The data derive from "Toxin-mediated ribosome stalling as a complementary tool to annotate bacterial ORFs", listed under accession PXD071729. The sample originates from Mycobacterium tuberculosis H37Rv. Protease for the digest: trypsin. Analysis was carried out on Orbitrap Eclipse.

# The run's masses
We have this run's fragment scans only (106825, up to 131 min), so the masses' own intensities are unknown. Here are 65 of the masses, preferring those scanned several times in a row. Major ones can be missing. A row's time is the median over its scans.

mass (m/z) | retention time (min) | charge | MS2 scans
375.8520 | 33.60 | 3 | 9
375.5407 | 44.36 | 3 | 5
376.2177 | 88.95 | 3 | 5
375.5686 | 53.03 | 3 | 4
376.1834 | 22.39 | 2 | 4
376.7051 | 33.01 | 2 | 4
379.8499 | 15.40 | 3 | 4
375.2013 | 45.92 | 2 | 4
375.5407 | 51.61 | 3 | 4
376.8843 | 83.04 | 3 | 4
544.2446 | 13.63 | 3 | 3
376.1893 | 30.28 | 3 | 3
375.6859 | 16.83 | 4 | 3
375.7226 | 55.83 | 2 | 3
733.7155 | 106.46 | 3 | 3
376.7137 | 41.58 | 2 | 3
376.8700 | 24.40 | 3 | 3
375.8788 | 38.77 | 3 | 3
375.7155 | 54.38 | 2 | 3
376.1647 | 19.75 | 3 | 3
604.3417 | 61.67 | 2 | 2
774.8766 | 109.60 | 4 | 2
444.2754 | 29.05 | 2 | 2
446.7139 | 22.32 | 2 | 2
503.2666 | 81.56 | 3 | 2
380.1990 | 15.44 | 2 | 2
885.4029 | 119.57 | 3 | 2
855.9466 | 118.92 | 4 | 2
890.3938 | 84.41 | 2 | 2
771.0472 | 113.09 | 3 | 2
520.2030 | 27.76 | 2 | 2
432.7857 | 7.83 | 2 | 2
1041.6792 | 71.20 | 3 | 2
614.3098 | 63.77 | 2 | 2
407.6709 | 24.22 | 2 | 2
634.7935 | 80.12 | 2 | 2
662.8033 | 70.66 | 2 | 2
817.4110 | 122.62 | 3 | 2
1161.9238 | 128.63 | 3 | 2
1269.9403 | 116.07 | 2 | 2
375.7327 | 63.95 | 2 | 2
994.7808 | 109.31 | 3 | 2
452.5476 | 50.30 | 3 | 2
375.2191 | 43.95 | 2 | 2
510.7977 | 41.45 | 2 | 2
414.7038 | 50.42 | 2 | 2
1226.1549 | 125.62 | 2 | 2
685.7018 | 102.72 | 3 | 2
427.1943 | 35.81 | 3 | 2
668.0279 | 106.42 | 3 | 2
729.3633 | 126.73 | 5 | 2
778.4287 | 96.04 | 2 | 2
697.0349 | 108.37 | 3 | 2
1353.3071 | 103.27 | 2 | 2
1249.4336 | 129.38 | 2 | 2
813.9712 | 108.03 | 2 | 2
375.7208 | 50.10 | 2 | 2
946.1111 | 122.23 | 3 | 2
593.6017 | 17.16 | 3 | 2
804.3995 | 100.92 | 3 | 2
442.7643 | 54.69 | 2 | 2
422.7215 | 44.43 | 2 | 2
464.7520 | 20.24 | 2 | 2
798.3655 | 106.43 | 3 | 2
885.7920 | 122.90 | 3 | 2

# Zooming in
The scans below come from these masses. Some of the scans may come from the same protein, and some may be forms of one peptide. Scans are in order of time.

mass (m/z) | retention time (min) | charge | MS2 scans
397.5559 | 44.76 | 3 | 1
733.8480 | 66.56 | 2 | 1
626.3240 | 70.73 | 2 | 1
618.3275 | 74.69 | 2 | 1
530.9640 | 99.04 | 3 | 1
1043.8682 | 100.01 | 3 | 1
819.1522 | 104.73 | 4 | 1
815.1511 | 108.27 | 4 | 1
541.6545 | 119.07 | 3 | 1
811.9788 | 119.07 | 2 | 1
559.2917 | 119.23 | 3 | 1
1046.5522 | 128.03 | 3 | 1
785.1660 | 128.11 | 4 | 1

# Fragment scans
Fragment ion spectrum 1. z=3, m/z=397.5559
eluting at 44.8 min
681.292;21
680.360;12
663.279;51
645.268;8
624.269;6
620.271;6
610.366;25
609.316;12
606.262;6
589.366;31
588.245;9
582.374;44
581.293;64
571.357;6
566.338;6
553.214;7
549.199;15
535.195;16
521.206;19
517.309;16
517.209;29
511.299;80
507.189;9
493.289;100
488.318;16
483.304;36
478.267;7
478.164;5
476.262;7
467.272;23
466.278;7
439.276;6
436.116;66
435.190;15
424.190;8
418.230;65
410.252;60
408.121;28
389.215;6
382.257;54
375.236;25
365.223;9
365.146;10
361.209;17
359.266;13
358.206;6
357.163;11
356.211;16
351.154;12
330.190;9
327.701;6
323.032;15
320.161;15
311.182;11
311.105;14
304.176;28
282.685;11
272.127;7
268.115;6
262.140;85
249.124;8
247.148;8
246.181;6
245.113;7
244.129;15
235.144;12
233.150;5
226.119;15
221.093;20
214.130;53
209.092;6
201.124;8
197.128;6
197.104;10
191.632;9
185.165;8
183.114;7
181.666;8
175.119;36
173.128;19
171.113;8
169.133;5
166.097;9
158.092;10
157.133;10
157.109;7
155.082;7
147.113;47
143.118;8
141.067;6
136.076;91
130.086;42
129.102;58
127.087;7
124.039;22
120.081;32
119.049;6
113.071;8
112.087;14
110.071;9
Identified fragments:
147.113 y1
262.140 y2
361.209 y3
418.230 y4
581.293 y5
680.360 y6
214.130 b2
311.182 b3
410.252 b4
511.299 b5
610.366 b6
129.102 y1-H2O
130.086 y1-NH3
244.129 y2-H2O
245.113 y2-NH3
197.104 b2-NH3
493.289 b5-H2O
247.148 b5-H2O²⁺
382.257 a4
483.304 a5
582.374 a6
272.127 int GVD
320.161 int VYG
435.190 int YGVD
112.087 immonium R-NH3
136.076 immonium Y
Possible sequences:
- RGPVTVYGVDK | near certain

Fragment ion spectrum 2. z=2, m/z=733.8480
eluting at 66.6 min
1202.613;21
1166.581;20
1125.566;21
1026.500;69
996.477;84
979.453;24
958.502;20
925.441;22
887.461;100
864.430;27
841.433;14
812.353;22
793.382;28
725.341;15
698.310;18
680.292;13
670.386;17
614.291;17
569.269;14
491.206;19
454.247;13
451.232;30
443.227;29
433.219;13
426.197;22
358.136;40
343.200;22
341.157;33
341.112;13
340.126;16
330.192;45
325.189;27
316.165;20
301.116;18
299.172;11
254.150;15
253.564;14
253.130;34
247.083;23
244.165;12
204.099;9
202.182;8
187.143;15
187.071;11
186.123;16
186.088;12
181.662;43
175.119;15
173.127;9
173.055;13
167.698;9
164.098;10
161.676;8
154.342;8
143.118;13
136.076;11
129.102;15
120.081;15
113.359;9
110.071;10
Identified fragments:
204.099 y2
341.157 y3
454.247 y4
569.269 y5
698.310 y6
812.353 y7
925.441 y8
996.477 y9
1166.581 y11
173.055 b2
301.116 b3
358.136 b4
186.088 y2-H2O
187.071 y2-NH3
680.292 y6-H2O
979.453 y9-NH3
340.126 b4-H2O
341.112 b4-NH3
725.341 p-NH3²⁺
299.172 int QGI
110.071 immonium H
Possible sequences:
- DGQGIALNEDLHAN | near certain
Likely interfering peptide: VAATVGQLNYPTPH, charge 2, m/z 734.38; its peaks: y2 253.130, b4 343.200, y4 451.232, y5 614.291, y9 1026.500, y10 1125.566

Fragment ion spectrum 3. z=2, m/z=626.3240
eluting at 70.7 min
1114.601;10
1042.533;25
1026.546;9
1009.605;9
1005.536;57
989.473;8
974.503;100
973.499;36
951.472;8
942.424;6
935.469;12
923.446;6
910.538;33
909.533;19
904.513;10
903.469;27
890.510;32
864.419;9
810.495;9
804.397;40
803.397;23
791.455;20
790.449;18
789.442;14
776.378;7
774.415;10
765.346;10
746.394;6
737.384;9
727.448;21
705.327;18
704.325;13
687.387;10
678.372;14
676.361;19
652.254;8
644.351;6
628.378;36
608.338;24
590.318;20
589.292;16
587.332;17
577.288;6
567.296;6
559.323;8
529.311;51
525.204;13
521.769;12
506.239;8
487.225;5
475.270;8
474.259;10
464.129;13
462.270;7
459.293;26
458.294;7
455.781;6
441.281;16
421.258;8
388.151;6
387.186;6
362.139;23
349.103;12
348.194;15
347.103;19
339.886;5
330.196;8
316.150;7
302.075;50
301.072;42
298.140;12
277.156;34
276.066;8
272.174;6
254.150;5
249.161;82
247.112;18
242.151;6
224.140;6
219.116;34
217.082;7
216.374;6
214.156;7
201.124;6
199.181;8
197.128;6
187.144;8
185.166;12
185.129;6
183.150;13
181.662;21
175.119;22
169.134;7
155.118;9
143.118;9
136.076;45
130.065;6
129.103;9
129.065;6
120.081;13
Identified fragments:
175.119 y1
529.311 y5
628.378 y6
727.448 y7
890.510 y8
1005.536 y9
247.112 b2
362.139 b3
525.204 b4
298.140 b3-CH4SO
705.327 b6-H2O
219.116 a2
136.076 immonium Y
Possible sequences:
- M(ox)VDYVVPTGVR | near certain
Likely interfering peptide: YIAVVDDVAER, charge 2, m/z 625.33; its peaks: b2 277.156, b3 348.194, y5 589.292, y6 704.325, y9 973.499

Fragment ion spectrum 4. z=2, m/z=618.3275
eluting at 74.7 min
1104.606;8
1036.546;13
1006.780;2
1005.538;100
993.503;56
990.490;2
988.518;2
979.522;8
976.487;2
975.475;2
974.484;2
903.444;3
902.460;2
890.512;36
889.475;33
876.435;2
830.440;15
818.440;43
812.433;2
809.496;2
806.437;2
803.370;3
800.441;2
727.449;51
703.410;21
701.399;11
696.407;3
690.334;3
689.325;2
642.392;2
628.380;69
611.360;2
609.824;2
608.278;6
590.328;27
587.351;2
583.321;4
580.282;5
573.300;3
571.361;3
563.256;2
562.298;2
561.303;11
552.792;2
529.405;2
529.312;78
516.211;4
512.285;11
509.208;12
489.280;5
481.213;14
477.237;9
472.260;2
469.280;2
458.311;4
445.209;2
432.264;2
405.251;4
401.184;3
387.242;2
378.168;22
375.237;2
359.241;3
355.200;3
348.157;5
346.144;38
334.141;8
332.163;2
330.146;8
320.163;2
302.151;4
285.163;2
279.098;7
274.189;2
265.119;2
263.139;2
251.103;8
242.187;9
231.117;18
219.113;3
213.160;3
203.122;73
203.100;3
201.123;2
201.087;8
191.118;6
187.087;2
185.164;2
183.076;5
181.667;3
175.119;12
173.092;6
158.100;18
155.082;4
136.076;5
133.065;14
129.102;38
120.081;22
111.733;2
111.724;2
Compared with scan 3, this peptide measures about 15.99 Da lighter. Recurring here: that scan's y1, y5, y6, y7, y8 and y9. Shifted by that mass: scan 3's b2 to 231.117, b3 to 346.144, b4 to 509.208.
Identified fragments:
175.119 y1
274.189 y2
529.312 y5
628.380 y6
727.449 y7
890.512 y8
1005.538 y9
1104.606 y10
231.117 b2
346.144 b3
509.208 b4
608.278 b5
512.285 y5-NH3
988.518 y9-NH3
203.122 a2
481.213 a4
580.282 a5
251.103 int DY-CO
263.139 int YV
279.098 int DY
355.200 int VPTG
378.168 int VDY
477.237 int VDYV
136.076 immonium Y
Possible sequences:
- MVDYVVPTGVR | near certain
Likely interfering peptide: EAFADITNTVR, charge 2, m/z 618.81; its peaks: b2 201.087, b3 348.157, y3 375.237, y4 489.280, y5 590.328, y6 703.410, y7 818.440, y8 889.475, y9 1036.546

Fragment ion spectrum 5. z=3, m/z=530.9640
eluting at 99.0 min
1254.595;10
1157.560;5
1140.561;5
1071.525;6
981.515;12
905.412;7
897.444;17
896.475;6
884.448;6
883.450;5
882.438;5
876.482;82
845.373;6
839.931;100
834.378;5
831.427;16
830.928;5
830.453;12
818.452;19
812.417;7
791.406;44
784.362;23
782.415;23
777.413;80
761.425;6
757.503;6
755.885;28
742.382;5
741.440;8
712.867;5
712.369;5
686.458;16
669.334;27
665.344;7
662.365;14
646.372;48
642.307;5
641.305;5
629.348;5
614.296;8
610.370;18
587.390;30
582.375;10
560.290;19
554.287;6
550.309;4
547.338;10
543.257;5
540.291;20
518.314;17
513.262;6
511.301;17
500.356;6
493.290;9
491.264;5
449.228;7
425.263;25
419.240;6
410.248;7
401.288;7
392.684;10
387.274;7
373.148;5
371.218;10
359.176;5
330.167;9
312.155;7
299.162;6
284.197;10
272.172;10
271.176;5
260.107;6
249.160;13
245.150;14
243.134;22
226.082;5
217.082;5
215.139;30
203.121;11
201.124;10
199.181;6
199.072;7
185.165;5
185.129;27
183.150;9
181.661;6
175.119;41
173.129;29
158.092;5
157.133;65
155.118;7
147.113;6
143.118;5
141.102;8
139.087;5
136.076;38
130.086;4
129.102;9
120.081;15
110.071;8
Relative to scan 1, this peptide measures about 400.22 Da heavier. Recurring here: scan 1's b4, b5 and b6. Shifted by that mass: scan 1's y1 to 547.338 (y4 here), y2 to 662.365 (y5 here), y3 to 761.425 (y6 here), y4 to 818.452 (y7 here), y5 to 981.515 (y8 here).
Identified fragments:
175.119 y1
272.172 y2
419.240 y3
547.338 y4
662.365 y5
761.425 y6
818.452 y7
981.515 y8
491.264 y8²⁺
410.248 b4
511.301 b5
610.370 b6
830.453 b8
158.092 y1-NH3
493.290 b5-H2O
582.375 a6
120.081 immonium F
136.076 immonium Y
Possible sequences:
- RGPVTVYGVDKFPR | near certain
Likely interfering peptide: AIVMQMLVR, charge 2, m/z 530.80; its peaks: b2 185.129, b3 284.197, y3 387.274, y4 518.314, y5 646.372, y6 777.413, y7 876.482

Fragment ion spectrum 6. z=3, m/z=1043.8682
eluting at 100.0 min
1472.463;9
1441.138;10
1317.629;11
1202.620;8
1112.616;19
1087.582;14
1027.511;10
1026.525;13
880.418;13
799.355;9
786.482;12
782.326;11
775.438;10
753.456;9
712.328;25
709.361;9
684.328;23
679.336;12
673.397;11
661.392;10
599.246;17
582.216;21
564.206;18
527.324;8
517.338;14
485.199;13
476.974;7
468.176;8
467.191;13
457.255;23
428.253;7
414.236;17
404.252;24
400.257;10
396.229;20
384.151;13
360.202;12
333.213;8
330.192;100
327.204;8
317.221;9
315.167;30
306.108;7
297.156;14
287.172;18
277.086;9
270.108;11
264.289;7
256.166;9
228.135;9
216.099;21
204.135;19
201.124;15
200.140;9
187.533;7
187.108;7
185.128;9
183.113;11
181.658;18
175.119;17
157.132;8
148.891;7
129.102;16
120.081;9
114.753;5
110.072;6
Identified fragments:
204.135 y2
317.221 y3
404.252 y4
517.338 y5
753.456 y7
1112.616 y12
201.124 b2
428.253 b5
527.324 b6
129.102 y1-H2O
187.108 y2-NH3
183.113 b2-H2O
400.257 a5
110.072 immonium H
Possible sequences:
- ISAGVVVGDGSDVGGGASIM(ox)GTLSGGGTHVISIGK at M+1 | very likely

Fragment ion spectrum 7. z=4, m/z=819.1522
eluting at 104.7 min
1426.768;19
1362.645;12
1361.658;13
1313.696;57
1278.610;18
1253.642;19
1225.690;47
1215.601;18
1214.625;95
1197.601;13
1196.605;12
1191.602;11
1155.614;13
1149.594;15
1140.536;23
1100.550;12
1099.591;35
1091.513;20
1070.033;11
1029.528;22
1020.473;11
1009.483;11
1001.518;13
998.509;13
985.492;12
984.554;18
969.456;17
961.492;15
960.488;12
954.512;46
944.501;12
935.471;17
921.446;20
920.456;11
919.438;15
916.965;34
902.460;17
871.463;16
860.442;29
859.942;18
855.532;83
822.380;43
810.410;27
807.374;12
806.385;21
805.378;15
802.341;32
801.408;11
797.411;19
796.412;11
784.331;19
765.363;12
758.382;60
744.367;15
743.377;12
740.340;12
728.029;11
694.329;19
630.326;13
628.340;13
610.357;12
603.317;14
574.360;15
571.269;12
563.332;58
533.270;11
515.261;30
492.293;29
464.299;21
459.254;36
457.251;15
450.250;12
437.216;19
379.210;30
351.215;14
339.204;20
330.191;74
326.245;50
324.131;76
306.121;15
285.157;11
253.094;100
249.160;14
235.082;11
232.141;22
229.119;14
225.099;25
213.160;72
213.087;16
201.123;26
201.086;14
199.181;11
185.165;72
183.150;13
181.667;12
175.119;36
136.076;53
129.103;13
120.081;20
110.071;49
Identified fragments:
175.119 y1
232.141 y2
694.329 y6
765.363 y7
822.380 y8
935.471 y9
1278.610 y13
379.210 b4
492.293 b5
563.332 b6
1149.594 b12
810.410 b16²⁺
859.942 b17²⁺
916.965 b18²⁺
998.509 b19²⁺
630.326 y6-CH4SO
758.382 y8-CH4SO
871.463 y9-CH4SO
921.446 y18-NH3²⁺
801.408 b16-H2O²⁺
351.215 a4
464.299 a5
339.204 int LAPG
110.071 immonium H
120.081 immonium F
136.076 immonium Y
860.442 b17²⁺ 13C
Possible sequences:
- LGAHLAPGTTVMHEGFVNYNAGTLGASM(ox)VEGR | very likely
Likely interfering peptide: DHAILGNIGHFDNEIDM(ox)AGLER, charge 3, m/z 818.39; its peaks: b2 253.094, b3 324.131, b4 437.216, y7 807.374, y8 920.456

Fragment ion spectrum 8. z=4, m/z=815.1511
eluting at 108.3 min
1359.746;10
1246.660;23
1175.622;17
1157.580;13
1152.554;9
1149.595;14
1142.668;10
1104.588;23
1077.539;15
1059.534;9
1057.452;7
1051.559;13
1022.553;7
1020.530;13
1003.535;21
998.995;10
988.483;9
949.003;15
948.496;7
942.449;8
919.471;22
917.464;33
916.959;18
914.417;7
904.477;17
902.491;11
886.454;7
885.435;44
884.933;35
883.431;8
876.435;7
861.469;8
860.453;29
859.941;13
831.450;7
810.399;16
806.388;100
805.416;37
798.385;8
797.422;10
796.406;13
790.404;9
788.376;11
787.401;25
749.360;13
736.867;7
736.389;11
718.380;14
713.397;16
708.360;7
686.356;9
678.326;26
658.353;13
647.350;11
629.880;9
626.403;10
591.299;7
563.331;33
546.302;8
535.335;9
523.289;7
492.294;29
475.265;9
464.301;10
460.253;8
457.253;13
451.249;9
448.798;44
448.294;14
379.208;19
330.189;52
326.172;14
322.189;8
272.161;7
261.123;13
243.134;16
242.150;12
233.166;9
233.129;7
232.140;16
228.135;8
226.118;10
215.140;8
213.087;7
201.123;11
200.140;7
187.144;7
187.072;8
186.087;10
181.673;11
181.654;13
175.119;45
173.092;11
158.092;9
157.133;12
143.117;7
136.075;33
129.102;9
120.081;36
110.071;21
Relative to scan 7, this peptide measures about 16.00 Da lighter. Recurring here: that scan's b5, b6, b12, b16²⁺, b17²⁺, b18²⁺, y1 and y2. Moved by the same mass: that scan's y6 to 678.326, y7 to 749.360, y8 to 806.388, y9 to 919.471.
Identified fragments:
175.119 y1
232.140 y2
460.253 y4
591.299 y5
678.326 y6
749.360 y7
806.388 y8
919.471 y9
1020.530 y10
1077.539 y11
242.150 b3
379.208 b4
492.294 b5
563.331 b6
1149.595 b12
708.360 b14²⁺
736.867 b15²⁺
810.399 b16²⁺
859.941 b17²⁺
916.959 b18²⁺
158.092 y1-NH3
788.376 y8-H2O
1059.534 y11-H2O
884.933 y17-NH3²⁺
451.249 b10-H2O²⁺
143.117 a2
464.301 a5
535.335 a6
226.118 int APG
272.161 int GTL
322.189 int AHL
110.071 immonium H
120.081 immonium F
136.075 immonium Y
885.435 y17-NH3²⁺ 13C
917.464 b18²⁺ 13C
Possible sequences:
- LGAHLAPGTTVMHEGFVNYNAGTLGASMVEGR | near certain

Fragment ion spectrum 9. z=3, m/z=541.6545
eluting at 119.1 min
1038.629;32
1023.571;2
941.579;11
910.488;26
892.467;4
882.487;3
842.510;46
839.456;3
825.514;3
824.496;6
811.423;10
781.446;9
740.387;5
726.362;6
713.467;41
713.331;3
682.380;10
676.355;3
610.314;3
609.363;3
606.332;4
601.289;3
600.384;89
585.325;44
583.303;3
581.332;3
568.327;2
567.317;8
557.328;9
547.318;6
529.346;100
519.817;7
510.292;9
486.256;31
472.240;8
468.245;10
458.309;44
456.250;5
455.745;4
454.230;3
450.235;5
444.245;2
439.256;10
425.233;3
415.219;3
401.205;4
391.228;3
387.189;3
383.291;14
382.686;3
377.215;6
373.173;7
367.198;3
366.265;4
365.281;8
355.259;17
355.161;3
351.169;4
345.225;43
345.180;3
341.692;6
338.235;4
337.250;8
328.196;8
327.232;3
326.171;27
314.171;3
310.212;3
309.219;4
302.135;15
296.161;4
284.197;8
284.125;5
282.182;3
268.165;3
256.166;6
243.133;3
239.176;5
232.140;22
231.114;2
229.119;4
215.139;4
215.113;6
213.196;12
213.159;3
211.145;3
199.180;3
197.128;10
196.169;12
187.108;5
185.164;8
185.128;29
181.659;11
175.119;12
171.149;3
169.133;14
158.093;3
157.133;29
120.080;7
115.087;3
Identified fragments:
175.119 y1
232.140 y2
345.225 y3
458.309 y4
529.346 y5
600.384 y6
713.467 y7
842.510 y8
941.579 y9
1038.629 y10
519.817 y10²⁺
185.128 b2
284.197 b3
486.256 b5
585.325 b6
682.380 b7
781.446 b8
910.488 b9
1023.571 b10
158.093 y1-NH3
215.113 y2-NH3
328.196 y3-NH3
824.496 y8-H2O
468.245 b5-H2O
567.317 b6-H2O
157.133 a2
557.328 a6
169.133 int VP-CO
187.108 int VS
197.128 int VP
215.139 int EL-CO
229.119 int VE
243.133 int EL
256.166 int LAA
284.125 int VSD-H2O
296.161 int ELA-H2O
302.135 int VSD
314.171 int ELA
326.171 int PVE
373.173 int AVSD
401.205 int VSDV
439.256 int PVEL
510.292 int PVELA
581.332 int PVELAA
Possible sequences:
- LAVSDVPVELAALIGR | near certain

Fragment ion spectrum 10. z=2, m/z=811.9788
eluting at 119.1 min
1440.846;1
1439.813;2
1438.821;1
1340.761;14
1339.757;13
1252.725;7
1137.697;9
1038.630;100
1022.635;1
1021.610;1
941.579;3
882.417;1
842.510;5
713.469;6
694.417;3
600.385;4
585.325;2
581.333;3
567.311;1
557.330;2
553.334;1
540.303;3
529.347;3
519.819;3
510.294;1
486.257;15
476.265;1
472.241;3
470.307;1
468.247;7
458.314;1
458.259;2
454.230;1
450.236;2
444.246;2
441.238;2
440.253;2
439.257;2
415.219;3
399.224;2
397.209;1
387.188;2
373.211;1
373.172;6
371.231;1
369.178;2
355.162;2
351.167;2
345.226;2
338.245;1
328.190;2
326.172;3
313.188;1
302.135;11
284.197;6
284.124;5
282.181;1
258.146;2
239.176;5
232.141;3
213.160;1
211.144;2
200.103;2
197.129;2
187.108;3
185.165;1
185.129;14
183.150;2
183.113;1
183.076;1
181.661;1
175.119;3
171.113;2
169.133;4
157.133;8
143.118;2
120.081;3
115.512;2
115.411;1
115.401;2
The same neutral mass as scan 9, at another charge and at about the same time. The peaks in common include scan 9's y4, y5, y6, y7, y8, y9, y10 and y10²⁺.
Identified fragments:
175.119 y1
232.141 y2
345.226 y3
458.314 y4
529.347 y5
600.385 y6
713.469 y7
842.510 y8
941.579 y9
1038.630 y10
519.819 y10²⁺
1137.697 y11
1252.725 y12
1339.757 y13
1438.821 y14
185.129 b2
284.197 b3
371.231 b4
486.257 b5
585.325 b6
1021.610 y10-NH3
468.247 b5-H2O
567.311 b6-H2O
157.133 a2
458.259 a5
557.330 a6
143.118 int AV-CO
169.133 int VP-CO
171.113 int AV
187.108 int VS
197.129 int VP
258.146 int AVS
284.124 int VSD-H2O
302.135 int VSD
326.172 int PVE
373.172 int AVSD
439.257 int PVEL
510.294 int PVELA
581.333 int PVELAA
1340.761 y13 13C
1439.813 y14 13C
Possible sequences:
- LAVSDVPVELAALIGR | near certain

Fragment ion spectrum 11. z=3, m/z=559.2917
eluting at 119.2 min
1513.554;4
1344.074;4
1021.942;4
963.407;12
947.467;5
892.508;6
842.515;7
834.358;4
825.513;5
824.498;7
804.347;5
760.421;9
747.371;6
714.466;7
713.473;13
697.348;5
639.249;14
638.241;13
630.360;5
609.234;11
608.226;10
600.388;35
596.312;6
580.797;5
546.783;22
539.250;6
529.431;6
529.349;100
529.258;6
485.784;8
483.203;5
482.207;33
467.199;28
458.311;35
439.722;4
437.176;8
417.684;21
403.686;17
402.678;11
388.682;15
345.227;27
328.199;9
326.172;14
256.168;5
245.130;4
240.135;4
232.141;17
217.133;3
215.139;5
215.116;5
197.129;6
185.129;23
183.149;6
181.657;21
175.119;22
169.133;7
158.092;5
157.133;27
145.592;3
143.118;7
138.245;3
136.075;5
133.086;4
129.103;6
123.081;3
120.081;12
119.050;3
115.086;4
Compared with scan 10, the neutral mass is about 52.91 Da heavier. Recurring here: that scan's y1, y2, y3, y4, y5, y6, y7 and y8. Shifted by that mass: scan 10's b6 to 638.241.
Identified fragments:
175.119 y1
232.141 y2
345.227 y3
458.311 y4
529.349 y5
600.388 y6
713.473 y7
842.515 y8
185.129 b2
638.241 b6
834.358 b8
963.407 b9
158.092 y1-NH3
215.116 y2-NH3
328.199 y3-NH3
824.498 y8-H2O
157.133 a2
169.133 int VP-CO
197.129 int VP
256.168 int LAA
326.172 int PVE
Possible sequences:
- LAVSDVPVELAALIGR plus an iron(III) ion in place of three protons (+52.911 Da), site not determined | very likely

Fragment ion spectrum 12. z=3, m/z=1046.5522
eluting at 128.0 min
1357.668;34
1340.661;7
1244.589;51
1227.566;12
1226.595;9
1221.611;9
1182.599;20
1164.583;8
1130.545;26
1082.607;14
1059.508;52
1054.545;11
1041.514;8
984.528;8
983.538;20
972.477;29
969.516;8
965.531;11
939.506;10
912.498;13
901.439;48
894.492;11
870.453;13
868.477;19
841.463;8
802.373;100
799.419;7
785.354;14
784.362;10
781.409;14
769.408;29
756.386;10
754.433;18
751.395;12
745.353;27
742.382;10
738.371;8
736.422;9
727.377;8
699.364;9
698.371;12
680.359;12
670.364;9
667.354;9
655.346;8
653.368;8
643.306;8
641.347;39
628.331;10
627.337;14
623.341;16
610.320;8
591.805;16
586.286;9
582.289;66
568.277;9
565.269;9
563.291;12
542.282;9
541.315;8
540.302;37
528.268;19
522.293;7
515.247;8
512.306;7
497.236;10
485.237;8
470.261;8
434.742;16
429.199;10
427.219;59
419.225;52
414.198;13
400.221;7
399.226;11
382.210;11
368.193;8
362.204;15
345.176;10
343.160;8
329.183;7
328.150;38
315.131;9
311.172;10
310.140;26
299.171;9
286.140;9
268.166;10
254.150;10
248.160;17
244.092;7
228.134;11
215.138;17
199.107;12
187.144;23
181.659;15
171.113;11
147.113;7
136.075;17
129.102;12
Identified fragments:
147.113 y1
248.160 y2
362.204 y3
419.225 y4
582.289 y5
745.353 y6
802.373 y7
901.439 y8
972.477 y9
1059.508 y10
1130.545 y11
1244.589 y12
1357.668 y13
215.138 b2
542.282 b5
641.347 b6
754.433 b7
841.463 b8
912.498 b9
983.538 b10
1082.607 b11
129.102 y1-H2O
345.176 y3-NH3
784.362 y7-H2O
1227.566 y12-NH3
623.341 b6-H2O
736.422 b7-H2O
894.492 b9-H2O
965.531 b10-H2O
187.144 a2
171.113 int AV
199.107 int TP
228.134 int IN
244.092 int DAG
286.140 int VAD
299.171 int INA
310.140 int PTE-H2O
315.131 int ADAG
328.150 int PTE
329.183 int SAAV
343.160 int DAGV
427.219 int PTEV
429.199 int TPTE
540.302 int PTEVL
627.337 int PTEVLS
136.075 immonium Y
Possible sequences:
- ITPTEVLSAAVADAGVATLINASAVGYYGNTK | near certain

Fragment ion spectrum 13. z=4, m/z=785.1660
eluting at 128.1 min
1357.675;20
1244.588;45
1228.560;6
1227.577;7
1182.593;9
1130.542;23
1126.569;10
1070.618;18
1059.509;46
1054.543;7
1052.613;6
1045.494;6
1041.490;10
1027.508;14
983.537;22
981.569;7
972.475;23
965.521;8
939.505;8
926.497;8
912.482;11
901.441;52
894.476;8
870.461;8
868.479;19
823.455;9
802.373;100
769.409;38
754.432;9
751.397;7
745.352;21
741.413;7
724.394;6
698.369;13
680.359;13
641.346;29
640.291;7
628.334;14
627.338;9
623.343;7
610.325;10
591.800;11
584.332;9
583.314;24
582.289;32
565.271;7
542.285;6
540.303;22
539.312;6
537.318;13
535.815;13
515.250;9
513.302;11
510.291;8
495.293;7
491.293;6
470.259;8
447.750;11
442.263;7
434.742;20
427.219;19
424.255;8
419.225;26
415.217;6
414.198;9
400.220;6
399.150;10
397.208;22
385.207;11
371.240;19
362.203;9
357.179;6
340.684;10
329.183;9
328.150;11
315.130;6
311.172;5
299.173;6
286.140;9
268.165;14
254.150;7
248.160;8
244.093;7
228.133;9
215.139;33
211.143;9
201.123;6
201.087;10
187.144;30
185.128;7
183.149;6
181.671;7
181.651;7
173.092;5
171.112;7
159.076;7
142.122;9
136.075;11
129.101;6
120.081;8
Same neutral mass as scan 12, in a different charge state and at about the same time. Shared peaks include scan 12's y6, y7, y8, y9, y10, y11, y12 and y13.
Identified fragments:
248.160 y2
362.203 y3
419.225 y4
582.289 y5
745.352 y6
802.373 y7
901.441 y8
972.475 y9
1059.509 y10
1130.542 y11
1244.588 y12
1357.675 y13
215.139 b2
542.285 b5
641.346 b6
754.432 b7
983.537 b10
129.101 y1-H2O
173.092 y3-NH3²⁺
1041.490 y10-H2O
623.343 b6-H2O
823.455 b8-H2O
965.521 b10-H2O
187.144 a2
159.076 int SA
171.112 int AV
201.123 int LS
228.133 int IN
244.093 int DAG
286.140 int VAD
299.173 int INA
315.130 int ADAG
328.150 int PTE
329.183 int SAAV
357.179 int AVAD
427.219 int PTEV
442.263 int TLIN
540.303 int PTEVL
627.338 int PTEVLS
136.075 immonium Y
Possible sequences:
- ITPTEVLSAAVADAGVATLINASAVGYYGNTK | near certain
Likely interfering peptide: WVASVEELMNAVDESIPDPVR, charge 3, m/z 786.05; its peaks: y3 371.240, y8 912.482, y9 1027.508, b9 1045.494, y10 1126.569

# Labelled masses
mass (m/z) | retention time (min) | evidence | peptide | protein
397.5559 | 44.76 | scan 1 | RGPVTVYGVDK | dapD
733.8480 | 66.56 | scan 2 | DGQGIALNEDLHAN | dapD
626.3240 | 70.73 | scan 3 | M(ox)VDYVVPTGVR | dapD
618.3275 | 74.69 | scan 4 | MVDYVVPTGVR | dapD
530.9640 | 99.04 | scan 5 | RGPVTVYGVDKFPR | dapD
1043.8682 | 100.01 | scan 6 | ISAGVVVGDGSDVGGGASIM(ox)GTLSGGGTHVISIGK at M+1 | dapD
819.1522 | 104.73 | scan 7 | LGAHLAPGTTVMHEGFVNYNAGTLGASM(ox)VEGR | dapD
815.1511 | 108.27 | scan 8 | LGAHLAPGTTVMHEGFVNYNAGTLGASMVEGR | dapD
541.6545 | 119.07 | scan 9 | LAVSDVPVELAALIGR | dapD
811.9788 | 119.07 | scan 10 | LAVSDVPVELAALIGR | dapD
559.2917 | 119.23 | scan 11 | LAVSDVPVELAALIGR with an iron(III) ion in place of three protons (+52.911 Da) (unlocalised) | dapD
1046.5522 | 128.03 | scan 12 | ITPTEVLSAAVADAGVATLINASAVGYYGNTK | Rv2216
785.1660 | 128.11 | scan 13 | ITPTEVLSAAVADAGVATLINASAVGYYGNTK | Rv2216

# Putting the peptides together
- Scans 1, 2, 3, 4, 5, 6, 7, 8, 9, 10 and 11: 7 peptides of 2,3,4,5-tetrahydropyridine-2,6-dicarboxylate N-succinyltransferase (dapD, P9WP21). These scans cover residues 42-57, 137-161, 170-236 and 304-317 of its 317 residues.